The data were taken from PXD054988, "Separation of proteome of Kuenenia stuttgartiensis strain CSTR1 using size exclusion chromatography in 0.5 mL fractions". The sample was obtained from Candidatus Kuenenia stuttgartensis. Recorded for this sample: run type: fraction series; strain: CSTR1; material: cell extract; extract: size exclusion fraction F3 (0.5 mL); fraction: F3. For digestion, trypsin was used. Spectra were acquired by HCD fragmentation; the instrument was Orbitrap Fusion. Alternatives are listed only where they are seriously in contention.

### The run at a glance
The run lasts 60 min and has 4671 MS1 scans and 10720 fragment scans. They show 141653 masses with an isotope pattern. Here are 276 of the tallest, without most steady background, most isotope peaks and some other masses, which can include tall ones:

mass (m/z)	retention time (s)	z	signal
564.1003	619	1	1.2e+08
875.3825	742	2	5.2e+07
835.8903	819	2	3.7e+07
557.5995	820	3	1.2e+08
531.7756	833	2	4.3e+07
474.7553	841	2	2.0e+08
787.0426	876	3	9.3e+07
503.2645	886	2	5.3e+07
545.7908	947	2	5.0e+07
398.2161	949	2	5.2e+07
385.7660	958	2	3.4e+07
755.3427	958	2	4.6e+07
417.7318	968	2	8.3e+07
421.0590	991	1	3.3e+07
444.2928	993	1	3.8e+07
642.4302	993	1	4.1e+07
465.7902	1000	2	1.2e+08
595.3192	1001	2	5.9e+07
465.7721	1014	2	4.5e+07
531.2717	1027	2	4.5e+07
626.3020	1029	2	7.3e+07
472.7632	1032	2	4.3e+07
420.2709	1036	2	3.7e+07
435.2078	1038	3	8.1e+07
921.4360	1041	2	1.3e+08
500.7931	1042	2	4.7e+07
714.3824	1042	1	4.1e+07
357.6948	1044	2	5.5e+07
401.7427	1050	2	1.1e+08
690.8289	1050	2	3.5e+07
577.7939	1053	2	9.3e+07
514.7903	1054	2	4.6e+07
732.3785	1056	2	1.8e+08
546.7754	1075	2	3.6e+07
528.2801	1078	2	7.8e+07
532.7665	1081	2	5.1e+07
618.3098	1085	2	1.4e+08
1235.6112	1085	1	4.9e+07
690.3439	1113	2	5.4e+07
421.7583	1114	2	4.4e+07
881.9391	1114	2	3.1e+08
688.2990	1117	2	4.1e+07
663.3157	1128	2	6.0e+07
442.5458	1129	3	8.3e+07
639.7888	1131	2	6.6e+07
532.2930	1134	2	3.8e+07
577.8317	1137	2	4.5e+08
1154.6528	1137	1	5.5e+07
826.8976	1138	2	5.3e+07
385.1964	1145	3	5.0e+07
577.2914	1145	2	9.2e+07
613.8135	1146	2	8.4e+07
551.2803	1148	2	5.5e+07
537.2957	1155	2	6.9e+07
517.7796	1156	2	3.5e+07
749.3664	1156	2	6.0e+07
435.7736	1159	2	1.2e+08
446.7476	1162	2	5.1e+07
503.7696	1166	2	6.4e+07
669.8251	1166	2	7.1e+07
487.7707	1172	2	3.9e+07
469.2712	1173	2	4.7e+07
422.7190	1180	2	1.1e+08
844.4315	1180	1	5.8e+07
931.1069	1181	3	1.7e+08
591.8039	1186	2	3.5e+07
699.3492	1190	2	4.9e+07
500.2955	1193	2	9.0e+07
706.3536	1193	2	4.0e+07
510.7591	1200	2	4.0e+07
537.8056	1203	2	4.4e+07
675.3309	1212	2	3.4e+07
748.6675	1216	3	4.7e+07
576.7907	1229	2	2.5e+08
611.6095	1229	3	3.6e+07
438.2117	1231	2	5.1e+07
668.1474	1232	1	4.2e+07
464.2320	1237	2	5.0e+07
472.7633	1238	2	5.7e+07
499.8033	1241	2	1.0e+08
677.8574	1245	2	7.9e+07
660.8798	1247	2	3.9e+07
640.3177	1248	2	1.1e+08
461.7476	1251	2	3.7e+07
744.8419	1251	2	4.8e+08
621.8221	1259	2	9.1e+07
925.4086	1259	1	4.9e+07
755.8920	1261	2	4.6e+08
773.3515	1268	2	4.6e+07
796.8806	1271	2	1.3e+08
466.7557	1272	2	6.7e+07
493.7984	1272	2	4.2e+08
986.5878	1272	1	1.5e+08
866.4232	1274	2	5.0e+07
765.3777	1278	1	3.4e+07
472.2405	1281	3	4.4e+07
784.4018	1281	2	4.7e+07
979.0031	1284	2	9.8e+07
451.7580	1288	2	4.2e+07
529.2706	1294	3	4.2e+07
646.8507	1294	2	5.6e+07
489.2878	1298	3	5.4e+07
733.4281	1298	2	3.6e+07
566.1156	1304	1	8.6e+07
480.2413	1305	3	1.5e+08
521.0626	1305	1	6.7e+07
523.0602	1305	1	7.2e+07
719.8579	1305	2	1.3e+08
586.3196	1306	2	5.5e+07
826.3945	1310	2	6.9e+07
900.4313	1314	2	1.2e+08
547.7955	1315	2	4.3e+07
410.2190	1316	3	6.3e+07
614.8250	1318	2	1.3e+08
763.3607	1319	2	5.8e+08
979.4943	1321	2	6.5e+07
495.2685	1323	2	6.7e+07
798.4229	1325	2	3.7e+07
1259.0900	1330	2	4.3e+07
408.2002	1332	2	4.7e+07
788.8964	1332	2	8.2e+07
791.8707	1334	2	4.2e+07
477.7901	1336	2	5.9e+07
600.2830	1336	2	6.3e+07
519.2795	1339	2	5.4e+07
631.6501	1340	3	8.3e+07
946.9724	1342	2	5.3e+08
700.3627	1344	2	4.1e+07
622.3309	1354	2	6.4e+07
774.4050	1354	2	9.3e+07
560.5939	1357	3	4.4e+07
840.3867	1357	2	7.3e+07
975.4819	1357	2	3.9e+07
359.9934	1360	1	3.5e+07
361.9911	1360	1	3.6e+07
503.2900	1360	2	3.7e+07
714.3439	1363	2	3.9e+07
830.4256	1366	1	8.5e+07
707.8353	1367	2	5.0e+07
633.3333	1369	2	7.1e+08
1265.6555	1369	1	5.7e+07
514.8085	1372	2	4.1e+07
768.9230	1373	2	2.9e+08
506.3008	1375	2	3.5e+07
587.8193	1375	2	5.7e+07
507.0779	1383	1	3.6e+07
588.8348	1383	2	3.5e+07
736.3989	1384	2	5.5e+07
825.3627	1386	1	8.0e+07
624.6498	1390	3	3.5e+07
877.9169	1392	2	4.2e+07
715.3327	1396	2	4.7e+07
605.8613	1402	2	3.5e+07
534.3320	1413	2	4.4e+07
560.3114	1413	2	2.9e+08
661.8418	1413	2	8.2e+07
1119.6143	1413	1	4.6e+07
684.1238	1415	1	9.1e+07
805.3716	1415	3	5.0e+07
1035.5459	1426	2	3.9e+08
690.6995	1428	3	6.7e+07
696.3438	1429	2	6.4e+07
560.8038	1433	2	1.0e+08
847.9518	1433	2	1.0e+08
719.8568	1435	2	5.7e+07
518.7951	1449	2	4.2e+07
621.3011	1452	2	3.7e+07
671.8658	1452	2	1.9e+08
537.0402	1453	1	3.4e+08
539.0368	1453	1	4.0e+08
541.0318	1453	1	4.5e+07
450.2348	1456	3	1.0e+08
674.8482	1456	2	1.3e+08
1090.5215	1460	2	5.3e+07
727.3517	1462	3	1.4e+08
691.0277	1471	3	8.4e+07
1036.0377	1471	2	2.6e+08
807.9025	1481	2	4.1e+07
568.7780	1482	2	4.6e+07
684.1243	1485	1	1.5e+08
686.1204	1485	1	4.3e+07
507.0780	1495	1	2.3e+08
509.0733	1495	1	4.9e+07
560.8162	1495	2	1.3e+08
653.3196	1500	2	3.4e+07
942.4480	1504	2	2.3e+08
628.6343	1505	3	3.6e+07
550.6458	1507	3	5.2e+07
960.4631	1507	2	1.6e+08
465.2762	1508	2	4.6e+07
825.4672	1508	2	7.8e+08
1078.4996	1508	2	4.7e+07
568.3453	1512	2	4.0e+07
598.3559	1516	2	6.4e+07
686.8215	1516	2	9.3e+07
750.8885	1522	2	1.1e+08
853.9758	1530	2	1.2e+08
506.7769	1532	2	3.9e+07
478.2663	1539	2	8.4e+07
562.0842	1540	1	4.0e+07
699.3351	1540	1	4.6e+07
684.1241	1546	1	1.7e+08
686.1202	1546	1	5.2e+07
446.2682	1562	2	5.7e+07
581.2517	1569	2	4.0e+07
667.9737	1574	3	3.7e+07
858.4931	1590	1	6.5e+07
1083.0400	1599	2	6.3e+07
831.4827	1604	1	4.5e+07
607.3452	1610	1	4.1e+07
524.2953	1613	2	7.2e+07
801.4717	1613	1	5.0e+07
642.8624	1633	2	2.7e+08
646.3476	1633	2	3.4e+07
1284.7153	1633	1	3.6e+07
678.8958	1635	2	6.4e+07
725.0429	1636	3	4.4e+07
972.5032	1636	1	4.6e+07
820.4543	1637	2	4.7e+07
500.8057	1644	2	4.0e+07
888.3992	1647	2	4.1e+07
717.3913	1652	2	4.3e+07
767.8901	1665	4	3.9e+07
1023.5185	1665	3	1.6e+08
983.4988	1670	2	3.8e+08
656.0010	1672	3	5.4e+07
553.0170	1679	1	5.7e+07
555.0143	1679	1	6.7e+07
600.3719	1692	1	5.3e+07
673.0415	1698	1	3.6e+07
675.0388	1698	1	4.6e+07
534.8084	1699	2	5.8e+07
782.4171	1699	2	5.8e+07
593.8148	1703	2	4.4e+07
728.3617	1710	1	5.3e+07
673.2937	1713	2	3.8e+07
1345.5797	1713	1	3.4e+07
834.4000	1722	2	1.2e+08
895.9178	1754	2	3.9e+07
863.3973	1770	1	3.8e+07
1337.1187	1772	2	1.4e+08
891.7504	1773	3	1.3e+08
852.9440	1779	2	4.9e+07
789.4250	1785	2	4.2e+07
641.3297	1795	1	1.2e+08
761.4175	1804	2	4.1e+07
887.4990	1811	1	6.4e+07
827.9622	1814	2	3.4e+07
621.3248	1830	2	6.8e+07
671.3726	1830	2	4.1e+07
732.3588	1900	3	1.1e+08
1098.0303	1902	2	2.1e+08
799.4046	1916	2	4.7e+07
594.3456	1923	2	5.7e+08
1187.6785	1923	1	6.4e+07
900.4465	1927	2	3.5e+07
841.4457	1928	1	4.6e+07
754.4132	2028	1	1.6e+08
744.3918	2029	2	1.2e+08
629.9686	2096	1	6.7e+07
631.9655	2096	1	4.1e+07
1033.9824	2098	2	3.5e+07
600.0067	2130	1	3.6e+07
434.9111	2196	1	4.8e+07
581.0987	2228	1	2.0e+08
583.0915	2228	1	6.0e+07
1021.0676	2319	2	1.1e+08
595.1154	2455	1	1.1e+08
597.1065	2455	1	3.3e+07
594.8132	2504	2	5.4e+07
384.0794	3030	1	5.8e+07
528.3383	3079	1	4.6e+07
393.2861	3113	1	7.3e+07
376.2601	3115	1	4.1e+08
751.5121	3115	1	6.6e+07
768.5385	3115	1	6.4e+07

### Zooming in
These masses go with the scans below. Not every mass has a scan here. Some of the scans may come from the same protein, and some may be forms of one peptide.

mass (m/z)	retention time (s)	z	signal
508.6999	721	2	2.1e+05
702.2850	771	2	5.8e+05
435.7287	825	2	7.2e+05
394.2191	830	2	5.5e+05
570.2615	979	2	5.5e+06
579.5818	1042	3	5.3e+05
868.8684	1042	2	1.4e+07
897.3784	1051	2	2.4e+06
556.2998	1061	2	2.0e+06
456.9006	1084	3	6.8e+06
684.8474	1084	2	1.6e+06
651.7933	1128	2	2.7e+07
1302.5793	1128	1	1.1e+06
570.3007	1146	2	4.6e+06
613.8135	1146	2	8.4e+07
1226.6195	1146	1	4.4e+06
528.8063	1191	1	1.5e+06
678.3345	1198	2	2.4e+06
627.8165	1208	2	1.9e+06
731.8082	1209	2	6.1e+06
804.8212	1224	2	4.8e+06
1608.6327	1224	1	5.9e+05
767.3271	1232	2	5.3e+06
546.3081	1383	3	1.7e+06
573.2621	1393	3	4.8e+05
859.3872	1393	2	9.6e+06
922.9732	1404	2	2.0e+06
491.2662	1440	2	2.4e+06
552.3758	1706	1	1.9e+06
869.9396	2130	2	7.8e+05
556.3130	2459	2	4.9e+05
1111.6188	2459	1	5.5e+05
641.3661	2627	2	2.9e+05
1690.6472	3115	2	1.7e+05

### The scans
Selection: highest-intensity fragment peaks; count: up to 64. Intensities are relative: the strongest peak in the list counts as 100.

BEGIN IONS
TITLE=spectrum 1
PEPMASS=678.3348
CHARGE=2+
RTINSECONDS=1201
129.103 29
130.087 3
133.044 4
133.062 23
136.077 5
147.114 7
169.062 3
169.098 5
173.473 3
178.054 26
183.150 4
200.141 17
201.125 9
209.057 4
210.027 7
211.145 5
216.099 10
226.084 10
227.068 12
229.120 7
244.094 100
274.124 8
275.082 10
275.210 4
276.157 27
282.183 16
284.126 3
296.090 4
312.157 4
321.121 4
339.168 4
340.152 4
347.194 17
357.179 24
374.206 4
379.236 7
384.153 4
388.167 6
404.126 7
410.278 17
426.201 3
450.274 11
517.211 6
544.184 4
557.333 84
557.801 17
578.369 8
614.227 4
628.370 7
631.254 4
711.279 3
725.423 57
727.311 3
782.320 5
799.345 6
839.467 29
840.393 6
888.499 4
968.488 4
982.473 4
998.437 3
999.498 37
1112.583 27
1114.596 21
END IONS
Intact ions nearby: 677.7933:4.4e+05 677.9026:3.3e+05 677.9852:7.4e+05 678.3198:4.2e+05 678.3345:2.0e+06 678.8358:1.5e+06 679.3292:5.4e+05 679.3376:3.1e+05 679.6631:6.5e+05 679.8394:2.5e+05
Labelled peaks: [(276.157, "y2 +KE"), (347.194, "y3 +A"), (557.333, "y5 +PL"), (628.370, "y6 +A"), (725.423, "y7 +P"), (839.467, "y8 +N"), (999.498, "y9 +C[Carbamidomethyl]"), (1112.583, "y10 +L"), (244.094, "b2 +DQ"), (357.179, "b3 +L"), (517.211, "b4 +C[Carbamidomethyl]"), (631.254, "b5 +N"), (799.345, "b7 +PA"), (982.473, "y9-NH3"), (226.084, "b2-H2O"), (227.068, "b2-NH3"), (339.168, "b3-H2O"), (340.152, "b3-NH3"), (614.227, "b5-NH3"), (711.279, "b6-NH3"), (782.320, "b7-NH3"), (216.099, "a2"), (169.098, "internal PA"), (183.150, "internal PL-CO"), (200.141, "internal AK"), (211.145, "internal PL"), (274.124, "internal LC[Carbamidomethyl]"), (275.082, "internal C[Carbamidomethyl]N"), (282.183, "internal APL"), (379.236, "internal PAPL"), (388.167, "internal LC[Carbamidomethyl]N"), (410.278, "internal PLAK"), (450.274, "internal PAPLA"), (578.369, "internal PAPLAK"), (133.044, "imm C(cam)")]
Best match: DQLC[Carbamidomethyl]NPAPLAKE
ID confidence: 99%

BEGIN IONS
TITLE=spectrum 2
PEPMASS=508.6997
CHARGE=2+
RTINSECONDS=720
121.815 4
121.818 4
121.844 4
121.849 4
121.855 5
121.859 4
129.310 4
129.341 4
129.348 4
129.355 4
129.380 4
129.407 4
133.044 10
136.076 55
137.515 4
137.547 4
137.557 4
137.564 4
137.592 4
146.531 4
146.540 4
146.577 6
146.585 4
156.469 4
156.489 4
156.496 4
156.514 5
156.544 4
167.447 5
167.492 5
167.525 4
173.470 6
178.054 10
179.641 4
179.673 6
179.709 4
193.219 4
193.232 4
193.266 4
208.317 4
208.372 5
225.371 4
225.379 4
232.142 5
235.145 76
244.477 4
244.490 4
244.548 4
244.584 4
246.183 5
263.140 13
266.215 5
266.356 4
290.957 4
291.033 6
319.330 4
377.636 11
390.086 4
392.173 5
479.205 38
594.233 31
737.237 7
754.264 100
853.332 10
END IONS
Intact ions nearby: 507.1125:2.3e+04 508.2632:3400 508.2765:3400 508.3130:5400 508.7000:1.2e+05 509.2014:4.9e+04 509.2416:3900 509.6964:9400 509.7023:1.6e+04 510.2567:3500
Labelled peaks: [(232.142, "y2 +GR"), (392.173, "y3 +C[Carbamidomethyl]"), (479.205, "y4 +S"), (594.233, "y5 +N[Deamidated]"), (754.264, "y6 +C[Carbamidomethyl]"), (377.636, "y6++"), (853.332, "y7 +V"), (263.140, "b2 +YV"), (737.237, "y6-NH3"), (235.145, "a2"), (133.044, "imm C(cam)"), (136.076, "imm Y")]
Best match: YVC[Carbamidomethyl]N[Deamidated]SC[Carbamidomethyl]GR
ID confidence: 99%

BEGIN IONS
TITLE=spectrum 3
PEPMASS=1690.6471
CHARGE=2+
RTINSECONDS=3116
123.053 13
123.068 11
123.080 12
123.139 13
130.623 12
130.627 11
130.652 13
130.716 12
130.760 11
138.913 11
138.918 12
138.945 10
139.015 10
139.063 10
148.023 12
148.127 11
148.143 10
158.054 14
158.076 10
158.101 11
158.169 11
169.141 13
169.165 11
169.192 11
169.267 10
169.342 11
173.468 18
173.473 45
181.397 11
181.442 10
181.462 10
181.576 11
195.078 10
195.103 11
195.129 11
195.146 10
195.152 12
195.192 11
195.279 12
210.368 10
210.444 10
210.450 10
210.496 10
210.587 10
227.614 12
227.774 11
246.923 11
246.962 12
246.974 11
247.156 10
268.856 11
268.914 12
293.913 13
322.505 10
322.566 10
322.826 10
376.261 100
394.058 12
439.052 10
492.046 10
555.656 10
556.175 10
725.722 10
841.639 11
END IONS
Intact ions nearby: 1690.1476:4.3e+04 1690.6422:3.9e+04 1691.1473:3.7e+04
Labelled peaks: -
Best match: no confident match

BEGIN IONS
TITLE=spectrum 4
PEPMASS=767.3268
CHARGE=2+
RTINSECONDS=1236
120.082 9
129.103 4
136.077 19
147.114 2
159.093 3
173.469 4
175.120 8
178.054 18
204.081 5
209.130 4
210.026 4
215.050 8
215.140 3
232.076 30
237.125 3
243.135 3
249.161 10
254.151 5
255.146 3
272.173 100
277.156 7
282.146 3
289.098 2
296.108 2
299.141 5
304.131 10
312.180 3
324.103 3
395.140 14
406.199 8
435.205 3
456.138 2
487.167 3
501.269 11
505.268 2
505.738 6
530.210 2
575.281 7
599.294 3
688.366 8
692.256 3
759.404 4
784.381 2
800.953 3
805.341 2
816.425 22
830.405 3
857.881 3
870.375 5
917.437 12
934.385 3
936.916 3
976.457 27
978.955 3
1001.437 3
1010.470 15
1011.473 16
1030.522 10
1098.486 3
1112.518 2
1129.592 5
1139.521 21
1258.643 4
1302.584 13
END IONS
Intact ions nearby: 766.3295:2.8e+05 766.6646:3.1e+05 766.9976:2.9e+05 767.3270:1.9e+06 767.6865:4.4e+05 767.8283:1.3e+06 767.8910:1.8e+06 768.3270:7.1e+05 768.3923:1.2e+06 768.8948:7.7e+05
Labelled peaks: [(175.120, "y1 +R"), (272.173, "y2 +P"), (575.281, "y5 +TSD"), (688.366, "y6 +L"), (759.404, "y7 +A"), (816.425, "y8 +G"), (976.457, "y9 +C[Carbamidomethyl]"), (1139.521, "y10 +Y"), (1302.584, "y11 +Y"), (232.076, "b2 +AC[Carbamidomethyl]"), (395.140, "b3 +Y"), (255.146, "y2-NH3"), (204.081, "a2"), (215.140, "internal LT"), (289.098, "internal C[Carbamidomethyl]GA"), (296.108, "internal C[Carbamidomethyl]Y-CO"), (324.103, "internal C[Carbamidomethyl]Y"), (487.167, "internal C[Carbamidomethyl]YY"), (136.077, "imm Y")]
Best match: AC[Carbamidomethyl]YYC[Carbamidomethyl]GALTSDPR
ID confidence: 99%

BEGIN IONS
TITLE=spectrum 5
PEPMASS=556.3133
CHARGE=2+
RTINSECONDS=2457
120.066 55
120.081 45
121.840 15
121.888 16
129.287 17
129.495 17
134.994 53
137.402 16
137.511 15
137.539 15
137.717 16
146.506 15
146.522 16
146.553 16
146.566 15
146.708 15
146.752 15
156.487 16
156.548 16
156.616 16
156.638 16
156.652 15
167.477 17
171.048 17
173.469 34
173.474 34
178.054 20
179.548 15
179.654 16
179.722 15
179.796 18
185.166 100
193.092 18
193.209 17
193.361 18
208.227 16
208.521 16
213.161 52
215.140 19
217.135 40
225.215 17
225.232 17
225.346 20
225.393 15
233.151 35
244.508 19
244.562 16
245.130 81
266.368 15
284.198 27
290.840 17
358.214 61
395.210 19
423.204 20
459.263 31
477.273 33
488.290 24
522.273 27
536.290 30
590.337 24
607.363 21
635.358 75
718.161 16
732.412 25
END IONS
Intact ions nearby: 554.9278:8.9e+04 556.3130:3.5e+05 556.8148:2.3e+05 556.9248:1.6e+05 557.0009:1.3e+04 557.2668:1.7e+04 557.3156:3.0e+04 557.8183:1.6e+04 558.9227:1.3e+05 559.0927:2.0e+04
Labelled peaks: [(120.066, "y1 +T"), (233.151, "y2 +L"), (477.273, "y4 +PF"), (213.161, "b2 +IV"), (284.198, "b3 +A"), (488.290, "b5 +FG"), (635.358, "b6 +F"), (732.412, "b7 +P"), (215.140, "y2-H2O"), (459.263, "y4-H2O"), (185.166, "a2"), (607.363, "a6"), (358.214, "internal PFL"), (423.204, "internal AFGF"), (120.081, "imm F")]
Best match: IVAFGFPFLT
ID confidence: 99%

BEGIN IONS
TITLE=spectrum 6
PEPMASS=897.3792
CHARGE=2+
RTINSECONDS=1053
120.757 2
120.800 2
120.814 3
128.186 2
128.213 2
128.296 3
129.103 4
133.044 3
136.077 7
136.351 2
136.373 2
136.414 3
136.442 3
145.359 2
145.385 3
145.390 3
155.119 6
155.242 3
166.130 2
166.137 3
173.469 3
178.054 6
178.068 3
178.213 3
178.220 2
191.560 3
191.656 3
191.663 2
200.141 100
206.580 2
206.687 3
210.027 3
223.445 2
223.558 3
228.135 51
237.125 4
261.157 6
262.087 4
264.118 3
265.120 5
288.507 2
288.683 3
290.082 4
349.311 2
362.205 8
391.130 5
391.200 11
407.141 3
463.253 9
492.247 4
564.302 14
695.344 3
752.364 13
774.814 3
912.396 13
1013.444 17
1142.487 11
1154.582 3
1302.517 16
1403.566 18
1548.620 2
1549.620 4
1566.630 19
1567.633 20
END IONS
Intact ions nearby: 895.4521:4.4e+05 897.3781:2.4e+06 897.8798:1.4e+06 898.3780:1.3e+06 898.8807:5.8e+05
Labelled peaks: [(261.157, "y2 +NK"), (362.205, "y3 +T"), (463.253, "y4 +T"), (564.302, "y5 +T"), (695.344, "y6 +M"), (752.364, "y7 +G"), (912.396, "y8 +C[Carbamidomethyl]"), (1013.444, "y9 +T"), (1142.487, "y10 +E"), (1302.517, "y11 +C[Carbamidomethyl]"), (1403.566, "y12 +T"), (1566.630, "y13 +Y"), (228.135, "b2 +[Carbamidomethyl]-AV"), (391.200, "b3 +Y"), (492.247, "b4 +T"), (129.103, "y1-H2O"), (1548.620, "y13-H2O"), (774.814, "y13-H2O++"), (200.141, "a2"), (237.125, "internal YT-CO"), (262.087, "internal TC[Carbamidomethyl]"), (265.120, "internal YT"), (290.082, "internal C[Carbamidomethyl]E"), (391.130, "internal TC[Carbamidomethyl]E"), (133.044, "imm C(cam)"), (136.077, "imm Y"), (1549.620, "y13-H2O iso1"), (1567.633, "y13 iso1")]
Best match: [Carbamidomethyl]-AVYTC[Carbamidomethyl]ETC[Carbamidomethyl]GMTTTNK
ID confidence: 65%

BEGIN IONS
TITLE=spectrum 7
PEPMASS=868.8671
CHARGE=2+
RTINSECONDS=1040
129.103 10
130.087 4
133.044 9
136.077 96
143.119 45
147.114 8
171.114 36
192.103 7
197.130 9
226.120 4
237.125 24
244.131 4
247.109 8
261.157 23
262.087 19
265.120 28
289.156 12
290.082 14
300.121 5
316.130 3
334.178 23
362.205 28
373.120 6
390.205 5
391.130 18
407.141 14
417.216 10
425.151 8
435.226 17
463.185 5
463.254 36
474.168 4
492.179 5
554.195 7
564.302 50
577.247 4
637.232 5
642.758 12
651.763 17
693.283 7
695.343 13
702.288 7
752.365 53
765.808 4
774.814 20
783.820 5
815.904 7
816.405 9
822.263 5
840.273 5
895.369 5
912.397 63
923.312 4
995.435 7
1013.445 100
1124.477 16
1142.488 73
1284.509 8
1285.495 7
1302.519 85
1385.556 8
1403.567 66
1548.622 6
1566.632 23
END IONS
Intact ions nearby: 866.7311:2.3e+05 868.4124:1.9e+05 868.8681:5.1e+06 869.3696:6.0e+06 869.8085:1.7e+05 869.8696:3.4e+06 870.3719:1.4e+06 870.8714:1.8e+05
Labelled peaks: [(147.114, "y1 +K"), (261.157, "y2 +N"), (362.205, "y3 +T"), (463.254, "y4 +T"), (564.302, "y5 +T"), (695.343, "y6 +M"), (752.365, "y7 +G"), (912.397, "y8 +C[Carbamidomethyl]"), (1013.445, "y9 +T"), (1142.488, "y10 +E"), (1302.519, "y11 +C[Carbamidomethyl]"), (651.763, "y11++"), (1403.567, "y12 +T"), (702.288, "y12++"), (1566.632, "y13 +Y"), (783.820, "y13++"), (171.114, "b2 +AV"), (334.178, "b3 +Y"), (435.226, "b4 +T"), (129.103, "y1-H2O"), (130.087, "y1-NH3"), (244.131, "y2-NH3"), (895.369, "y8-NH3"), (995.435, "y9-H2O"), (1124.477, "y10-H2O"), (1284.509, "y11-H2O"), (1285.495, "y11-NH3"), (642.758, "y11-H2O++"), (1385.556, "y12-H2O"), (693.283, "y12-H2O++"), (1548.622, "y13-H2O"), (774.814, "y13-H2O++"), (417.216, "b4-H2O"), (577.247, "b5-H2O"), (143.119, "a2"), (237.125, "internal YT-CO"), (247.109, "internal YT-H2O"), (262.087, "internal TC[Carbamidomethyl]"), (265.120, "internal YT"), (290.082, "internal C[Carbamidomethyl]E"), (373.120, "internal TC[Carbamidomethyl]E-H2O"), (391.130, "internal TC[Carbamidomethyl]E"), (407.141, "internal YTC[Carbamidomethyl]-H2O"), (425.151, "internal YTC[Carbamidomethyl]"), (492.179, "internal TC[Carbamidomethyl]ET"), (554.195, "internal YTC[Carbamidomethyl]E"), (133.044, "imm C(cam)"), (136.077, "imm Y")]
Best match: AVYTC[Carbamidomethyl]ETC[Carbamidomethyl]GMTTTNK
ID confidence: 99%

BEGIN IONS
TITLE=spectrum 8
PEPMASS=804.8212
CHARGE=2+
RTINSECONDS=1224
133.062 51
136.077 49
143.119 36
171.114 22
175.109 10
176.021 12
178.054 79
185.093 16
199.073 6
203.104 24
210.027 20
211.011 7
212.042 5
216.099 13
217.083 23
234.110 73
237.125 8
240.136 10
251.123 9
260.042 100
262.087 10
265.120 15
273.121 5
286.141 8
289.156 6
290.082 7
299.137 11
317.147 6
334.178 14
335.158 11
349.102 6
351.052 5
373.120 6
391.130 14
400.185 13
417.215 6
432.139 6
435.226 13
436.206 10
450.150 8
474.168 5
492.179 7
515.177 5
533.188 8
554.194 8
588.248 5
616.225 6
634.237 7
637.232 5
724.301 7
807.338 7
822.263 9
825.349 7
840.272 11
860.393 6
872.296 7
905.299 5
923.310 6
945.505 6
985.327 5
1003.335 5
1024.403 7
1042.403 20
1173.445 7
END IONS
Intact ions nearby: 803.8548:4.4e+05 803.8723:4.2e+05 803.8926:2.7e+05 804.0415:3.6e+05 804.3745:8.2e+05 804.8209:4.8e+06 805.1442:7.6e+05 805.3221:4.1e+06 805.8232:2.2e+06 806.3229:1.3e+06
Relative to scan 7, the neutral mass is about 128.09 Da lighter. Recurring here: scan 7's b2, b3 and b4. Shifted by that mass: that scan's y2 to 133.062 (y1 here), y3 to 234.110 (y2 here), y4 to 335.158 (y3 here), y5 to 436.206 (y4 here).
Labelled peaks: [(133.062, "y1 +N"), (234.110, "y2 +T"), (335.158, "y3 +T"), (436.206, "y4 +T"), (171.114, "b2 +AV"), (334.178, "b3 +Y"), (435.226, "b4 +T"), (724.301, "b6 +C[Carbamidomethyl]E"), (825.349, "b7 +T"), (1042.403, "b9 +C[Carbamidomethyl]G"), (1173.445, "b10 +M"), (216.099, "y2-H2O"), (217.083, "y2-NH3"), (317.147, "y3-H2O"), (417.215, "b4-H2O"), (807.338, "b7-H2O"), (143.119, "a2"), (175.109, "internal TT-CO"), (185.093, "internal TT-H2O"), (203.104, "internal TT"), (237.125, "internal YT-CO"), (262.087, "internal TC[Carbamidomethyl]"), (265.120, "internal YT"), (290.082, "internal C[Carbamidomethyl]E"), (349.102, "internal C[Carbamidomethyl]GM"), (373.120, "internal TC[Carbamidomethyl]E-H2O"), (391.130, "internal TC[Carbamidomethyl]E"), (450.150, "internal TC[Carbamidomethyl]GM"), (492.179, "internal TC[Carbamidomethyl]ET"), (554.194, "internal YTC[Carbamidomethyl]E"), (136.077, "imm Y")]
Best match: AVYTC[Carbamidomethyl]ETC[Carbamidomethyl]GMTTTN
ID confidence: 99%

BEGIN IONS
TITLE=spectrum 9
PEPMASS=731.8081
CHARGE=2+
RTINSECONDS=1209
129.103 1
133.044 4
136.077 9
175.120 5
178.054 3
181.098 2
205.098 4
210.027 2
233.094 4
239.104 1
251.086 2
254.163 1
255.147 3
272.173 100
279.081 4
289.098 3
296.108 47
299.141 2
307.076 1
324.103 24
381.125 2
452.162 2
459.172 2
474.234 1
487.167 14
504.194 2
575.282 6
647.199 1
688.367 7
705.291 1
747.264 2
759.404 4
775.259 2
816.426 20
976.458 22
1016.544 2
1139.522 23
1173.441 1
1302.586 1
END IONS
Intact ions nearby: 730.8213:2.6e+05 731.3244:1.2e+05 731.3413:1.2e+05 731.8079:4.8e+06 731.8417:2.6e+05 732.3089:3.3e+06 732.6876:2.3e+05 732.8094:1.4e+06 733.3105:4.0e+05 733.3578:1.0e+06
Compared with scan 4, this peptide measures about 71.04 Da lighter. Shared peaks include scan 4's y2, y5, y6, y7, y8, y9, y10 and y11. Moved by the same mass: that scan's b3 to 324.103 (b2 here).
Labelled peaks: [(175.120, "y1 +R"), (272.173, "y2 +P"), (474.234, "y4 +SD"), (575.282, "y5 +T"), (688.367, "y6 +L"), (759.404, "y7 +A"), (816.426, "y8 +G"), (976.458, "y9 +C[Carbamidomethyl]"), (1139.522, "y10 +Y"), (1302.586, "y11 +Y"), (324.103, "b2 +C[Carbamidomethyl]Y"), (487.167, "b3 +Y"), (647.199, "b4 +C[Carbamidomethyl]"), (775.259, "b6 +GA"), (254.163, "y2-H2O"), (255.147, "y2-NH3"), (1173.441, "b10-H2O"), (133.044, "a1"), (296.108, "a2"), (459.172, "a3"), (747.264, "a6"), (289.098, "internal C[Carbamidomethyl]GA"), (381.125, "internal YC[Carbamidomethyl]G"), (452.162, "internal YC[Carbamidomethyl]GA"), (136.077, "imm Y")]
Best match: C[Carbamidomethyl]YYC[Carbamidomethyl]GALTSDPR
ID confidence: 99%

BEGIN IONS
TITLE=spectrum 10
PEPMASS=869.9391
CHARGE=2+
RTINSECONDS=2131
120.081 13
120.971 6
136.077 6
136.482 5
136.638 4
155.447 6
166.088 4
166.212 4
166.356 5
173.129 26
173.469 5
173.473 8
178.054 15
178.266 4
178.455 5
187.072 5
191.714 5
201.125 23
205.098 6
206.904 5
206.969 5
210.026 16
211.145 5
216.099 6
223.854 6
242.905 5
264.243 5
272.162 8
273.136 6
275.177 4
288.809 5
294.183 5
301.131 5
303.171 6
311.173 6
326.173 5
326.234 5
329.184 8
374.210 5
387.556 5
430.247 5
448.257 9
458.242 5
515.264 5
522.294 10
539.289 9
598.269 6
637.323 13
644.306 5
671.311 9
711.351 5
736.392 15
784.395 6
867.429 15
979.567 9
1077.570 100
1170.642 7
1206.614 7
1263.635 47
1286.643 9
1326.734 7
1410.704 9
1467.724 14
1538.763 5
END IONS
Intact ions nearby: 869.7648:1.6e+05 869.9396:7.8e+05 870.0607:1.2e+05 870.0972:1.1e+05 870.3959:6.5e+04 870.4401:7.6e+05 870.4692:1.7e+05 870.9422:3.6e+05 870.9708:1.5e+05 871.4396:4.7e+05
Labelled peaks: [(294.183, "y2 +FK"), (522.294, "y4 +DL"), (637.323, "y5 +D"), (736.392, "y6 +V"), (867.429, "y7 +M"), (1077.570, "y9 +PL"), (539.289, "y9++"), (1206.614, "y10 +E"), (1263.635, "y11 +G"), (1410.704, "y12 +F"), (1467.724, "y13 +G"), (1538.763, "y14 +A"), (201.125, "b2 +SL"), (272.162, "b3 +A"), (329.184, "b4 +G"), (311.173, "b4-H2O"), (458.242, "b5-H2O"), (515.264, "b6-H2O"), (644.306, "b7-H2O"), (173.129, "a2"), (187.072, "internal GE"), (205.098, "internal GF"), (211.145, "internal PL"), (671.311, "internal PLMVDD"), (120.081, "imm F")]
Best match: SLAGFGEPLMVDDLFK
ID confidence: 99%

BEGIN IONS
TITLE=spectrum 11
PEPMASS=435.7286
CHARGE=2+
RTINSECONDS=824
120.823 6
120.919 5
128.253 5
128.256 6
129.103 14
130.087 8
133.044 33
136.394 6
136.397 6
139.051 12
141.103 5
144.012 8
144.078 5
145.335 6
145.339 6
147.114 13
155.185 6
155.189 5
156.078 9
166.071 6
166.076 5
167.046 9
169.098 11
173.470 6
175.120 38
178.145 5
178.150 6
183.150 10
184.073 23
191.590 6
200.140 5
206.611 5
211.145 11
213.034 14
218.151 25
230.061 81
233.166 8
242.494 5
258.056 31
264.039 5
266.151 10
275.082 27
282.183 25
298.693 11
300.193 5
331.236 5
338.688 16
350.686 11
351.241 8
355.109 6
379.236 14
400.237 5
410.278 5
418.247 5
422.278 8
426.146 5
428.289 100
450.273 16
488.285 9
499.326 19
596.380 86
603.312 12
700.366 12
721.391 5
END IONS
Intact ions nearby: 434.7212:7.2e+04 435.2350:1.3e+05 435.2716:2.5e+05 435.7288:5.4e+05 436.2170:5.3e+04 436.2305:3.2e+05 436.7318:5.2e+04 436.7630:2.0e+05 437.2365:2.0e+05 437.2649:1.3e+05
Labelled peaks: [(147.114, "y1 +K"), (218.151, "y2 +A"), (331.236, "y3 +L"), (428.289, "y4 +P"), (499.326, "y5 +A"), (596.380, "y6 +P"), (298.693, "y6++"), (275.082, "b2 +C[Carbamidomethyl]N"), (129.103, "y1-H2O"), (130.087, "y1-NH3"), (200.140, "y2-H2O"), (410.278, "y4-H2O"), (258.056, "b2-NH3"), (355.109, "b3-NH3"), (426.146, "b4-NH3"), (133.044, "a1"), (141.103, "internal PA-CO"), (169.098, "internal PA"), (183.150, "internal PL-CO"), (211.145, "internal PL"), (266.151, "internal PAP"), (282.183, "internal APL"), (379.236, "internal PAPL"), (450.273, "internal PAPLA")]
Best match: C[Carbamidomethyl]NPAPLAK
ID confidence: 99%

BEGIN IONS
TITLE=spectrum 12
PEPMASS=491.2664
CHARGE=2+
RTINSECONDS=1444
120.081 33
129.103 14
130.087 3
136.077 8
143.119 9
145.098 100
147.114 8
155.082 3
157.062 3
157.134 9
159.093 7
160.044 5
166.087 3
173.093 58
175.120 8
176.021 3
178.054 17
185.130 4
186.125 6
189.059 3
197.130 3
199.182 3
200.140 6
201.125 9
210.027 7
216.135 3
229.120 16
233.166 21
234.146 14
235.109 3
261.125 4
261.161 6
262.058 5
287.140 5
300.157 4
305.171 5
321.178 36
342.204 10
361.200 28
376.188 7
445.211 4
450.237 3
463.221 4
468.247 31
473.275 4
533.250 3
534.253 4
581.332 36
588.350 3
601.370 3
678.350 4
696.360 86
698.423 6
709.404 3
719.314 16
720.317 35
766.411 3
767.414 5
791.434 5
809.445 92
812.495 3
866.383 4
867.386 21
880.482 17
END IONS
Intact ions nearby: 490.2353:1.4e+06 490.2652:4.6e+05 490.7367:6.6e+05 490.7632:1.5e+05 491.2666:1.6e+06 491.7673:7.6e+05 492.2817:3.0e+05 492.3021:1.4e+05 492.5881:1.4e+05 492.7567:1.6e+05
Labelled peaks: [(147.114, "y1 +K"), (234.146, "y2 +S"), (321.178, "y3 +S"), (468.247, "y4 +F"), (581.332, "y5 +L"), (696.360, "y6 +D"), (809.445, "y7 +I"), (880.482, "y8 +A"), (173.093, "b2 +TA"), (129.103, "y1-H2O"), (130.087, "y1-NH3"), (216.135, "y2-H2O"), (450.237, "y4-H2O"), (678.350, "y6-H2O"), (791.434, "y7-H2O"), (155.082, "b2-H2O"), (145.098, "a2"), (157.134, "internal AI-CO"), (185.130, "internal AI"), (201.125, "internal ID-CO"), (229.120, "internal ID"), (233.166, "internal LF-CO"), (235.109, "internal FS"), (261.161, "internal LF"), (300.157, "internal AID"), (342.204, "internal IDL"), (376.188, "internal DLF"), (463.221, "internal DLFS"), (120.081, "imm F")]
Best match: TAIDLFSSK
ID confidence: 99%

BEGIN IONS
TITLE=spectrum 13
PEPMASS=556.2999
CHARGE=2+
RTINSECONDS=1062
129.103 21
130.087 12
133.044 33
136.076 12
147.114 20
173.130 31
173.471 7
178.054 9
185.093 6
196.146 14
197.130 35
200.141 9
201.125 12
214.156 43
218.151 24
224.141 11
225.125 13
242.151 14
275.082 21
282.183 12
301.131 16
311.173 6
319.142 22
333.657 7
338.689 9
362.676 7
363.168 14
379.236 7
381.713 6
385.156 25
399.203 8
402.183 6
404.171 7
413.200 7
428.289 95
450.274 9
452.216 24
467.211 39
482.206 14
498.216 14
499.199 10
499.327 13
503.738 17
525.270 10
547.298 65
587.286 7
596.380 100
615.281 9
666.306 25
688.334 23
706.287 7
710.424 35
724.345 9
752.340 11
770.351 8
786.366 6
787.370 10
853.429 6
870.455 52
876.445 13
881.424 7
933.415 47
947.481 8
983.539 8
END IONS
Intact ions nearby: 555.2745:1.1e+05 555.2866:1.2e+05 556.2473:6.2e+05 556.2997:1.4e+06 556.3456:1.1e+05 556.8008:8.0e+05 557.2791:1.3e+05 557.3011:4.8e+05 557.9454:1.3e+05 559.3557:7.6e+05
Against scan 11, the neutral mass is about 241.14 Da heavier. Shared peaks include scan 11's y1, y2, y4, y5 and y6.
Labelled peaks: [(147.114, "y1 +K"), (218.151, "y2 +A"), (428.289, "y4 +PL"), (499.327, "y5 +A"), (596.380, "y6 +P"), (710.424, "y7 +N"), (870.455, "y8 +C[Carbamidomethyl]"), (983.539, "y9 +L"), (242.151, "b2 +QL"), (402.183, "b3 +C[Carbamidomethyl]"), (129.103, "y1-H2O"), (130.087, "y1-NH3"), (200.141, "y2-H2O"), (201.125, "y2-NH3"), (853.429, "y8-NH3"), (224.141, "b2-H2O"), (225.125, "b2-NH3"), (385.156, "b3-NH3"), (498.216, "b4-H2O"), (499.199, "b4-NH3"), (666.306, "b6-H2O"), (876.445, "b8-H2O"), (947.481, "b9-H2O"), (214.156, "a2"), (547.298, "parent-H2O++"), (275.082, "internal C[Carbamidomethyl]N"), (282.183, "internal APL"), (379.236, "internal PAPL"), (450.274, "internal PAPLA"), (133.044, "imm C(cam)")]
Best match: QLC[Carbamidomethyl]NPAPLAK
ID confidence: 99%

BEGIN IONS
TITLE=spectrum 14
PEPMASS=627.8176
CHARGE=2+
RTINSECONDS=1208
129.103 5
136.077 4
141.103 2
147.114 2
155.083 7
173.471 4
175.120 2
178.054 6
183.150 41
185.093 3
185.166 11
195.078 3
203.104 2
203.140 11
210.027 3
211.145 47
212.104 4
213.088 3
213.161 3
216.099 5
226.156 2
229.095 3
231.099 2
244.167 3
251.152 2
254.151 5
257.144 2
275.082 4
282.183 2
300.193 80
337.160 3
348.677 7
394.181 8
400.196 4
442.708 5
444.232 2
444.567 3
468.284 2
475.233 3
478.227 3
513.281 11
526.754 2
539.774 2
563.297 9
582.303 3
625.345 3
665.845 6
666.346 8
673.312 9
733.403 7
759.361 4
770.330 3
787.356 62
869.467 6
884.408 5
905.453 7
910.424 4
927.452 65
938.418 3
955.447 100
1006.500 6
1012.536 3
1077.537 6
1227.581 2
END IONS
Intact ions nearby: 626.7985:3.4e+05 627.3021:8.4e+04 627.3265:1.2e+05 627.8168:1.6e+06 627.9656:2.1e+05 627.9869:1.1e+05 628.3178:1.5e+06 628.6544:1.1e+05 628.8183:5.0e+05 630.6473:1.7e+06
Labelled peaks: [(203.140, "y2 +LA"), (300.193, "y3 +P"), (468.284, "y5 +PA"), (400.196, "b3 +RDQ"), (513.281, "b4 +L"), (673.312, "b5 +C[Carbamidomethyl]"), (337.160, "b5++"), (787.356, "b6 +N"), (394.181, "b6++"), (884.408, "b7 +P"), (442.708, "b7++"), (955.447, "b8 +A"), (478.227, "b8++"), (526.754, "b9++ +P"), (282.183, "y3-H2O"), (770.330, "b6-NH3"), (938.418, "b8-NH3"), (759.361, "a6"), (927.452, "a8"), (183.150, "internal PL-CO"), (211.145, "internal PL"), (212.104, "internal NP"), (275.082, "internal C[Carbamidomethyl]N")]
Best match: RDQLC[Carbamidomethyl]NPAPLA
ID confidence: 99%

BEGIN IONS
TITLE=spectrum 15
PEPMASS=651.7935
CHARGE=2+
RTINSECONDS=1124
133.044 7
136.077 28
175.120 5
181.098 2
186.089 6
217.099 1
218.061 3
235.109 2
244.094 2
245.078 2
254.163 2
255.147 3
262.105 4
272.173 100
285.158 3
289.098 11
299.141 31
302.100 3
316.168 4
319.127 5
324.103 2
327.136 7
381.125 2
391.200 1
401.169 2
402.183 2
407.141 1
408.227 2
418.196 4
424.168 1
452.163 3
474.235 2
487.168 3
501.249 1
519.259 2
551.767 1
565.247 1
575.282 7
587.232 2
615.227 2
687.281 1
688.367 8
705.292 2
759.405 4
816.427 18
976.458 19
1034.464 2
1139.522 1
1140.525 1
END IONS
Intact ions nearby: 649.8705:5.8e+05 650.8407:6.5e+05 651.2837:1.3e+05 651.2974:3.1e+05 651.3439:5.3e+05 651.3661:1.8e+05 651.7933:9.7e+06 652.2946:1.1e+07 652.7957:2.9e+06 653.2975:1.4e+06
Relative to scan 9, this peptide measures about 160.03 Da lighter. The peaks in common include scan 9's y2, y4, y5, y6, y7, y8, y9 and y10. Moved by the same mass: scan 9's b3 to 327.136 (b2 here), b4 to 487.168 (b3 here), b6 to 615.227 (b5 here).
Labelled peaks: [(175.120, "y1 +R"), (272.173, "y2 +P"), (474.235, "y4 +SD"), (575.282, "y5 +T"), (688.367, "y6 +L"), (759.405, "y7 +A"), (816.427, "y8 +G"), (976.458, "y9 +C[Carbamidomethyl]"), (1139.522, "y10 +Y"), (327.136, "b2 +YY"), (487.168, "b3 +C[Carbamidomethyl]"), (615.227, "b5 +GA"), (254.163, "y2-H2O"), (255.147, "y2-NH3"), (299.141, "a2"), (587.232, "a5"), (218.061, "internal C[Carbamidomethyl]G"), (289.098, "internal C[Carbamidomethyl]GA"), (324.103, "internal YC[Carbamidomethyl]"), (381.125, "internal YC[Carbamidomethyl]G"), (401.169, "internal TSDP"), (402.183, "internal C[Carbamidomethyl]GAL"), (452.163, "internal YC[Carbamidomethyl]GA"), (133.044, "imm C(cam)"), (136.077, "imm Y"), (1140.525, "y10 iso1")]
Best match: YYC[Carbamidomethyl]GALTSDPR
ID confidence: 99%

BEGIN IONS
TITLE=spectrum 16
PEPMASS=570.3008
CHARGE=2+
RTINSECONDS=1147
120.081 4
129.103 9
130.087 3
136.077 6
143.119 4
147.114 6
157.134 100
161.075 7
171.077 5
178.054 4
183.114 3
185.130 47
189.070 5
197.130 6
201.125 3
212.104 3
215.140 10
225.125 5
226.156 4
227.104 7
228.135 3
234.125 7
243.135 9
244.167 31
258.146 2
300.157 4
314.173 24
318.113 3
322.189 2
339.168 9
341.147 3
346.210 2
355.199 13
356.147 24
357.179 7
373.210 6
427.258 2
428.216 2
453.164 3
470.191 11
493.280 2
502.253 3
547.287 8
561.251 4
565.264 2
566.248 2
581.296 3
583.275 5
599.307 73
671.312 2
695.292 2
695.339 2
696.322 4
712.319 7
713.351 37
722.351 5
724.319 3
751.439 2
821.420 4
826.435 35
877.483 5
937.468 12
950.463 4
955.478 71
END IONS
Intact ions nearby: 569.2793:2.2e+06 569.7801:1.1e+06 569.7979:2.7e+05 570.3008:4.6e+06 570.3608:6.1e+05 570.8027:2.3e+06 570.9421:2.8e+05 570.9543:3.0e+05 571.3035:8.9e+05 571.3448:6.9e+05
Labelled peaks: [(147.114, "y1 +K"), (244.167, "y2 +P"), (373.210, "y3 +E"), (502.253, "y4 +E"), (599.307, "y5 +P"), (300.157, "y5++"), (713.351, "y6 +N"), (357.179, "y6++"), (826.435, "y7 +L"), (955.478, "y8 +E"), (185.130, "b2 +AI"), (314.173, "b3 +E"), (427.258, "b4 +L"), (129.103, "y1-H2O"), (130.087, "y1-NH3"), (226.156, "y2-H2O"), (355.199, "y3-H2O"), (581.296, "y5-H2O"), (695.339, "y6-H2O"), (696.322, "y6-NH3"), (937.468, "y8-H2O"), (157.134, "a2"), (212.104, "internal NP"), (215.140, "internal IE-CO"), (225.125, "internal IE-H2O"), (227.104, "internal PE"), (228.135, "internal LN"), (243.135, "internal IE"), (341.147, "internal NPE"), (356.147, "internal PEE"), (470.191, "internal NPEE")]
Best match: AIELNPEEPK
ID confidence: 99%

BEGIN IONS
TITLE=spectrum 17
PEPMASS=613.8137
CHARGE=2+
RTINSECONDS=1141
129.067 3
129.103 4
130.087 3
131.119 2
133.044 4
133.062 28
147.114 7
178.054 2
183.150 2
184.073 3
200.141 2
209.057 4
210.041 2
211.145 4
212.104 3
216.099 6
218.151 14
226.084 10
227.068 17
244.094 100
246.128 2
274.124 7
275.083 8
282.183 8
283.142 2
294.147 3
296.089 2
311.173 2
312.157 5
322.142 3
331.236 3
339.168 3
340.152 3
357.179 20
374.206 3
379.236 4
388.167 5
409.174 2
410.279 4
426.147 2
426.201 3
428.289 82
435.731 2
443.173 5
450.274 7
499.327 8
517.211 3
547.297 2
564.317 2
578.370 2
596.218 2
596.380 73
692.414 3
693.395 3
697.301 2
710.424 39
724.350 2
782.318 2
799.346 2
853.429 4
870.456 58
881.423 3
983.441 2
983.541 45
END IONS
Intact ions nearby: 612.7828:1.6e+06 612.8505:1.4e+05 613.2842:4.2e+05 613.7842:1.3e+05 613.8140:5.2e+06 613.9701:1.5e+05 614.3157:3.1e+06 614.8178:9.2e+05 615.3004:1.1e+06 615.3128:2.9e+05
Relative to scan 13, this peptide measures about 115.03 Da heavier. Shared peaks include that scan's y1, y2, y4, y5, y6, y7, y8 and y9. Shifted by that mass: that scan's b2 to 357.179 (b3 here), b3 to 517.211 (b4 here).
Labelled peaks: [(147.114, "y1 +K"), (218.151, "y2 +A"), (331.236, "y3 +L"), (428.289, "y4 +P"), (499.327, "y5 +A"), (596.380, "y6 +P"), (710.424, "y7 +N"), (870.456, "y8 +C[Carbamidomethyl]"), (435.731, "y8++"), (983.541, "y9 +L"), (244.094, "b2 +DQ"), (357.179, "b3 +L"), (517.211, "b4 +C[Carbamidomethyl]"), (799.346, "b7 +NPA"), (129.103, "y1-H2O"), (130.087, "y1-NH3"), (200.141, "y2-H2O"), (410.279, "y4-H2O"), (693.395, "y7-NH3"), (853.429, "y8-NH3"), (226.084, "b2-H2O"), (227.068, "b2-NH3"), (339.168, "b3-H2O"), (340.152, "b3-NH3"), (782.318, "b7-NH3"), (216.099, "a2"), (183.150, "internal PL-CO"), (211.145, "internal PL"), (212.104, "internal NP"), (246.128, "internal LC[Carbamidomethyl]-CO"), (274.124, "internal LC[Carbamidomethyl]"), (275.083, "internal C[Carbamidomethyl]N"), (282.183, "internal APL"), (283.142, "internal NPA"), (379.236, "internal PAPL"), (388.167, "internal LC[Carbamidomethyl]N"), (443.173, "internal C[Carbamidomethyl]NPA"), (450.274, "internal PAPLA"), (133.044, "imm C(cam)")]
Best match: DQLC[Carbamidomethyl]NPAPLAK
ID confidence: 99%

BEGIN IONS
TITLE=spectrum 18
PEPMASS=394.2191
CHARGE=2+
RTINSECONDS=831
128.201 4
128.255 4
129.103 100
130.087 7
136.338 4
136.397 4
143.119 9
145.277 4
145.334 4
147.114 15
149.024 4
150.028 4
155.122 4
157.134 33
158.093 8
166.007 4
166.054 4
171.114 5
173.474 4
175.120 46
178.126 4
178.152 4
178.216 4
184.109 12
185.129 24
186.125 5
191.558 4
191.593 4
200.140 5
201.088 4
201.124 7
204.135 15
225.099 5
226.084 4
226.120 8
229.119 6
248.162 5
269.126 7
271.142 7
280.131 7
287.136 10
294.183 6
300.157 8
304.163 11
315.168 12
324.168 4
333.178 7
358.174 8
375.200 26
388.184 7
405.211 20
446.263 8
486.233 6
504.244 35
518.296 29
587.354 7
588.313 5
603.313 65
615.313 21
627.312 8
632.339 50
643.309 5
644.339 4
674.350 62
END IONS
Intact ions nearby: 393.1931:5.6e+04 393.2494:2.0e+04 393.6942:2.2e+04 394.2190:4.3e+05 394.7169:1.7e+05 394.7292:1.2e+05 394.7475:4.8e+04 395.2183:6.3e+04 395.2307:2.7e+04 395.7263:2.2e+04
Labelled peaks: [(175.120, "y1 +R"), (304.163, "y2 +E"), (375.200, "y3 +A"), (504.244, "y4 +E"), (603.313, "y5 +V"), (674.350, "y6 +A"), (185.129, "b2 +IA"), (158.093, "y1-NH3"), (287.136, "y2-NH3"), (358.174, "y3-NH3"), (486.233, "y4-H2O"), (157.134, "a2"), (143.119, "internal AV-CO"), (171.114, "internal AV"), (201.088, "internal EA"), (201.124, "internal VE-CO"), (229.119, "internal VE"), (300.157, "internal AVE")]
Best match: IAVEAER
ID confidence: 98%

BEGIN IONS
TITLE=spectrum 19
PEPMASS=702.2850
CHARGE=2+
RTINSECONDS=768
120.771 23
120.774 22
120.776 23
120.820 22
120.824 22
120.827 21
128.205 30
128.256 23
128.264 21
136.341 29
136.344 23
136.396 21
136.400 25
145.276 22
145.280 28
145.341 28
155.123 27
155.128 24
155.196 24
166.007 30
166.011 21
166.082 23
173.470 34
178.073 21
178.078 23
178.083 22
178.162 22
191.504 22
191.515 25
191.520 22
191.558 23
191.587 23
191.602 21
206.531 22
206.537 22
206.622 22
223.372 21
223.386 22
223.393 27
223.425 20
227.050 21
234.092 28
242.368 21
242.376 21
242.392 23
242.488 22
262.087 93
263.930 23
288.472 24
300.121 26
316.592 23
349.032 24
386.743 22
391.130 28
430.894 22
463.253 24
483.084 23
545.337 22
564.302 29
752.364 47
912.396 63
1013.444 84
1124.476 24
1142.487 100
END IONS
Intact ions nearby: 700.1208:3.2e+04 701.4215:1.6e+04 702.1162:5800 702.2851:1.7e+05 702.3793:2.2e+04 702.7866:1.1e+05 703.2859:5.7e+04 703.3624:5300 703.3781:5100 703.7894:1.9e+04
Against scan 7, this peptide measures about 333.16 Da lighter. The peaks in common include that scan's y4, y5, y7, y8, y9 and y10.
Labelled peaks: [(463.253, "y4"), (564.302, "y5 +T"), (752.364, "y7 +GM"), (912.396, "y8 +C[Carbamidomethyl]"), (1013.444, "y9 +T"), (1142.487, "y10 +E"), (262.087, "b2 +TC[Carbamidomethyl]"), (391.130, "b3 +E"), (1124.476, "y10-H2O"), (234.092, "a2")]
Best match: TC[Carbamidomethyl]ETC[Carbamidomethyl]GMTTTNK
ID confidence: 99%

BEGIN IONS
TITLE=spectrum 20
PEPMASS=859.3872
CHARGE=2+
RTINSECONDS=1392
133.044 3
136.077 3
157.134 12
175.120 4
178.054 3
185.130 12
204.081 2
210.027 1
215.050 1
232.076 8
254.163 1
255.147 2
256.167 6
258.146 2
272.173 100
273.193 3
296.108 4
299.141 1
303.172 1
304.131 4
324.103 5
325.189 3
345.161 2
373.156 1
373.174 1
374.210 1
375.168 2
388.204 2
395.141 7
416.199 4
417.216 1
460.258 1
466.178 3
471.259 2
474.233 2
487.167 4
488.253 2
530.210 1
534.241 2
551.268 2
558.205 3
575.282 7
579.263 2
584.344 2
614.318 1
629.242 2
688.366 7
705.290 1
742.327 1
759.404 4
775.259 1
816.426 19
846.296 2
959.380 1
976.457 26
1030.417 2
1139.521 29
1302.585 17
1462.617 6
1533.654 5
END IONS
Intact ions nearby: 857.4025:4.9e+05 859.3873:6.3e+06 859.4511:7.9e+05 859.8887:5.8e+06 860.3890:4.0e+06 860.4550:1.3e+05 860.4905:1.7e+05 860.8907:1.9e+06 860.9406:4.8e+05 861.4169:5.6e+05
Compared with scan 4, the neutral mass is about 184.12 Da heavier. Recurring here: that scan's y2, y5, y6, y7, y8, y9, y10 and y11. Moved by the same mass: that scan's b2 to 416.199 (b4 here), b3 to 579.263 (b5 here).
Labelled peaks: [(175.120, "y1 +R"), (272.173, "y2 +P"), (474.233, "y4 +SD"), (575.282, "y5 +T"), (688.366, "y6 +L"), (759.404, "y7 +A"), (816.426, "y8 +G"), (976.457, "y9 +C[Carbamidomethyl]"), (1139.521, "y10 +Y"), (1302.585, "y11 +Y"), (1462.617, "y12 +C[Carbamidomethyl]"), (1533.654, "y13 +A"), (185.130, "b2 +AI"), (256.167, "b3 +A"), (416.199, "b4 +C[Carbamidomethyl]"), (579.263, "b5 +Y"), (742.327, "b6 +Y"), (959.380, "b8 +C[Carbamidomethyl]G"), (1030.417, "b9 +A"), (254.163, "y2-H2O"), (255.147, "y2-NH3"), (157.134, "a2"), (388.204, "a4"), (551.268, "a5"), (204.081, "internal AC[Carbamidomethyl]-CO"), (232.076, "internal AC[Carbamidomethyl]"), (296.108, "internal C[Carbamidomethyl]Y-CO"), (324.103, "internal C[Carbamidomethyl]Y"), (345.161, "internal IAC[Carbamidomethyl]"), (395.141, "internal AC[Carbamidomethyl]Y"), (487.167, "internal C[Carbamidomethyl]YY"), (558.205, "internal AC[Carbamidomethyl]YY"), (133.044, "imm C(cam)"), (136.077, "imm Y")]
Best match: AIAC[Carbamidomethyl]YYC[Carbamidomethyl]GALTSDPR
ID confidence: 99%

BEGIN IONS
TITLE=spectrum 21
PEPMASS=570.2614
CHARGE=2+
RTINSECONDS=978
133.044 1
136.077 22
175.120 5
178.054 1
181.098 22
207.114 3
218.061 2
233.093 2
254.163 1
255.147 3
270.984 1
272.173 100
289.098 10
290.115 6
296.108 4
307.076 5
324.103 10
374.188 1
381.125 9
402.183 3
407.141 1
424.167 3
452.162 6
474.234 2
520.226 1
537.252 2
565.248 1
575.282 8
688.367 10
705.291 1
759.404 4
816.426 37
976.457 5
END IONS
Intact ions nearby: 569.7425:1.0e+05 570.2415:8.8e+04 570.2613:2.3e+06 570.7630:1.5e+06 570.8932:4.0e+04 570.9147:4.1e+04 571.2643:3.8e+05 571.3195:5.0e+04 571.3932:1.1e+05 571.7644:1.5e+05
Compared with scan 15, this peptide measures about 163.06 Da lighter. Recurring here: scan 15's y1, y2, y4, y5, y6, y7, y8 and y9. Shifted by that mass: that scan's b3 to 324.103 (b2 here), b5 to 452.162 (b4 here).
Labelled peaks: [(175.120, "y1 +R"), (272.173, "y2 +P"), (474.234, "y4 +SD"), (575.282, "y5 +T"), (688.367, "y6 +L"), (759.404, "y7 +A"), (816.426, "y8 +G"), (976.457, "y9 +C[Carbamidomethyl]"), (324.103, "b2 +YC[Carbamidomethyl]"), (381.125, "b3 +G"), (452.162, "b4 +A"), (565.248, "b5 +L"), (254.163, "y2-H2O"), (255.147, "y2-NH3"), (296.108, "a2"), (424.167, "a4"), (537.252, "a5"), (218.061, "internal C[Carbamidomethyl]G"), (289.098, "internal C[Carbamidomethyl]GA"), (402.183, "internal C[Carbamidomethyl]GAL"), (133.044, "imm C(cam)"), (136.077, "imm Y")]
Best match: YC[Carbamidomethyl]GALTSDPR
ID confidence: 99%

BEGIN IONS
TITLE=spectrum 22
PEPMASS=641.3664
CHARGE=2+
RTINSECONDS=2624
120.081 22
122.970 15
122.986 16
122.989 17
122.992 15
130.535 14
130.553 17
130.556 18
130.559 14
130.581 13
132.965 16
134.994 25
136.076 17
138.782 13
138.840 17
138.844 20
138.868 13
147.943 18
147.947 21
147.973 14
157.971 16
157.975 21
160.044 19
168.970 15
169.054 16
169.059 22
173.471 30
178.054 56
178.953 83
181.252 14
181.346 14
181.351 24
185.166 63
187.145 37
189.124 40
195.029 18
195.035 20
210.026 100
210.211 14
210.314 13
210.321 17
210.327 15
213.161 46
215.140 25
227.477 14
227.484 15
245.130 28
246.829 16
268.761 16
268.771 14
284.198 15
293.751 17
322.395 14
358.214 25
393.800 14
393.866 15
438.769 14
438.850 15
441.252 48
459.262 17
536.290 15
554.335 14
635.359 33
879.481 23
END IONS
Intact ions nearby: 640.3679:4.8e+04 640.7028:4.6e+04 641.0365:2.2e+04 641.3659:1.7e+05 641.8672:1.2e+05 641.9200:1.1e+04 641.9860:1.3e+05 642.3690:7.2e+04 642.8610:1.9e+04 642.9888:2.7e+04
Compared with scan 5, the neutral mass is about 170.11 Da heavier. Recurring here: scan 5's b2, b3 and b6.
Labelled peaks: [(189.124, "y2 +LG"), (213.161, "b2 +IV"), (284.198, "b3 +A"), (635.359, "b6 +FGF"), (879.481, "b8 +PF"), (185.166, "a2"), (120.081, "imm F")]
Best match: IVAFGFPFLTLG
ID confidence: 70%

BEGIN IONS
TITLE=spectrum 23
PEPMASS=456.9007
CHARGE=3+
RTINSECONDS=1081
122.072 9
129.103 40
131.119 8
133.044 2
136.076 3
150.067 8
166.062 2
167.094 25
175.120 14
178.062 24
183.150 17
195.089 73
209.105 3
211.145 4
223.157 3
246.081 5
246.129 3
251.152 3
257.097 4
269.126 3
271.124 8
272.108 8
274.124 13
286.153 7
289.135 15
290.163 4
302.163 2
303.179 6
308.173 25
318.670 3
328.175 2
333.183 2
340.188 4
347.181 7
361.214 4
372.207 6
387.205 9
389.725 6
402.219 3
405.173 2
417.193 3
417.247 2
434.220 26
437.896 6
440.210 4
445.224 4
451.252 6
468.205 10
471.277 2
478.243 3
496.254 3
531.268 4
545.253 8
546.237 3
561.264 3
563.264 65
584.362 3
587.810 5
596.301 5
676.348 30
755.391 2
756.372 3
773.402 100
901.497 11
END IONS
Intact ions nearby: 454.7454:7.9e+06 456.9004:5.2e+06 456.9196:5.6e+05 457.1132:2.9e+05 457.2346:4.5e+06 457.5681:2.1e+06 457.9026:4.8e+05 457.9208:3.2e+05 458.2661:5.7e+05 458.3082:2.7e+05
Labelled peaks: [(175.120, "y1 +R"), (303.179, "y2 +Q"), (434.220, "y3 +M"), (563.264, "y4 +E"), (676.348, "y5 +I"), (773.402, "y6 +P"), (387.205, "y6++"), (901.497, "y7 +K"), (451.252, "y7++"), (531.268, "y8++ +C[Carbamidomethyl]"), (587.810, "y9++ +L"), (437.896, "y10+++ +H"), (195.089, "b2 +GH"), (308.173, "b3 +L"), (468.205, "b4 +C[Carbamidomethyl]"), (596.301, "b5 +K"), (347.181, "b6++ +P"), (286.153, "y2-NH3"), (417.193, "y3-NH3"), (545.253, "y4-H2O"), (546.237, "y4-NH3"), (755.391, "y6-H2O"), (756.372, "y6-NH3"), (290.163, "b3-H2O"), (167.094, "a2"), (440.210, "a4"), (183.150, "internal PI-CO"), (211.145, "internal PI"), (223.157, "internal HL-CO"), (246.129, "internal LC[Carbamidomethyl]-CO"), (251.152, "internal HL"), (274.124, "internal LC[Carbamidomethyl]"), (289.135, "internal C[Carbamidomethyl]K"), (340.188, "internal PIE"), (402.219, "internal LC[Carbamidomethyl]K"), (133.044, "imm C(cam)")]
Best match: GHLC[Carbamidomethyl]KPIEMQR
ID confidence: 99%

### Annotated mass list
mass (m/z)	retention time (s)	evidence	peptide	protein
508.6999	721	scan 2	YVC[Carbamidomethyl]N[Deamidated]SC[Carbamidomethyl]GR	Uncharacterized protein (Q1Q4L1)
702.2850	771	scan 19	TC[Carbamidomethyl]ETC[Carbamidomethyl]GMTTTNK	Uncharacterized protein (Q1Q4L1)
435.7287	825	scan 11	C[Carbamidomethyl]NPAPLAK	Uncharacterized protein (Q1Q4L1)
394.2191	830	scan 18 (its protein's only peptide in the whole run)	IAVEAER	HemC (rests on one peptide)
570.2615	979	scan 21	YC[Carbamidomethyl]GALTSDPR	Uncharacterized protein (Q1Q4L1)
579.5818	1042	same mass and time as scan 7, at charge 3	AVYTC[Carbamidomethyl]ETC[Carbamidomethyl]GMTTTNK	Uncharacterized protein (Q1Q4L1)
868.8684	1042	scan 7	AVYTC[Carbamidomethyl]ETC[Carbamidomethyl]GMTTTNK	Uncharacterized protein (Q1Q4L1)
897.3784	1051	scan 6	[Carbamidomethyl]-AVYTC[Carbamidomethyl]ETC[Carbamidomethyl]GMTTTNK (uncertain)	Uncharacterized protein (Q1Q4L1), if the peptide is right
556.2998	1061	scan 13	QLC[Carbamidomethyl]NPAPLAK	Uncharacterized protein (Q1Q4L1)
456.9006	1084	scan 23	GHLC[Carbamidomethyl]KPIEMQR	Uncharacterized protein (Q1Q4L1)
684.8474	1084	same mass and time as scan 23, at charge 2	GHLC[Carbamidomethyl]KPIEMQR	Uncharacterized protein (Q1Q4L1)
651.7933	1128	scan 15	YYC[Carbamidomethyl]GALTSDPR	Uncharacterized protein (Q1Q4L1)
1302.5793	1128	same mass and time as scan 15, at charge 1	YYC[Carbamidomethyl]GALTSDPR	Uncharacterized protein (Q1Q4L1)
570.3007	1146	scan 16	AIELNPEEPK	Uncharacterized protein (Q1Q410)
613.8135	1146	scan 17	DQLC[Carbamidomethyl]NPAPLAK	Uncharacterized protein (Q1Q4L1)
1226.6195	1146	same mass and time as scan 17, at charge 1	DQLC[Carbamidomethyl]NPAPLAK	Uncharacterized protein (Q1Q4L1)
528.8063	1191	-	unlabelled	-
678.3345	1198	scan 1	DQLC[Carbamidomethyl]NPAPLAKE	Uncharacterized protein (Q1Q4L1)
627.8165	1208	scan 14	RDQLC[Carbamidomethyl]NPAPLA	Uncharacterized protein (Q1Q4L1)
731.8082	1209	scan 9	C[Carbamidomethyl]YYC[Carbamidomethyl]GALTSDPR	Uncharacterized protein (Q1Q4L1)
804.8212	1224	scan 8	AVYTC[Carbamidomethyl]ETC[Carbamidomethyl]GMTTTN	Uncharacterized protein (Q1Q4L1)
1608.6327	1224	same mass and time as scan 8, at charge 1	AVYTC[Carbamidomethyl]ETC[Carbamidomethyl]GMTTTN	Uncharacterized protein (Q1Q4L1)
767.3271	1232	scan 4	AC[Carbamidomethyl]YYC[Carbamidomethyl]GALTSDPR	Uncharacterized protein (Q1Q4L1)
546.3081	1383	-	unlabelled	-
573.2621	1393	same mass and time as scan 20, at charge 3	AIAC[Carbamidomethyl]YYC[Carbamidomethyl]GALTSDPR	Uncharacterized protein (Q1Q4L1)
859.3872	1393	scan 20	AIAC[Carbamidomethyl]YYC[Carbamidomethyl]GALTSDPR	Uncharacterized protein (Q1Q4L1)
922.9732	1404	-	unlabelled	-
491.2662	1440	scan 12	TAIDLFSSK	Uncharacterized protein (Q1Q410)
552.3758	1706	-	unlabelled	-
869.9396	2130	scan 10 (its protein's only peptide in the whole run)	SLAGFGEPLMVDDLFK	moaA (rests on one peptide)
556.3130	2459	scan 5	IVAFGFPFLT	ccsA
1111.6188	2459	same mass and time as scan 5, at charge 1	IVAFGFPFLT	ccsA
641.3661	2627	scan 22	IVAFGFPFLTLG (uncertain)	ccsA, if the peptide is right
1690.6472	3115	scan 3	unlabelled	-

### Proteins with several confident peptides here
- Scans 1, 2, 4, 7, 8, 9, 11, 13, 14, 15, 17, 19, 20, 21 and 23: 15 peptides of Uncharacterized protein (KsCSTR_32730, Q1Q4L1, Kuenenia stuttgartiensis). These scans cover residues 2-42, 54-61 and 66-78 of its 123 residues. Scan 6 may belong here too.
- Scans 12 and 16: 2 peptides of Uncharacterized protein (KsCSTR_24740, Q1Q410, Kuenenia stuttgartiensis). These scans cover residues 84-93 and 117-125 of its 237 residues.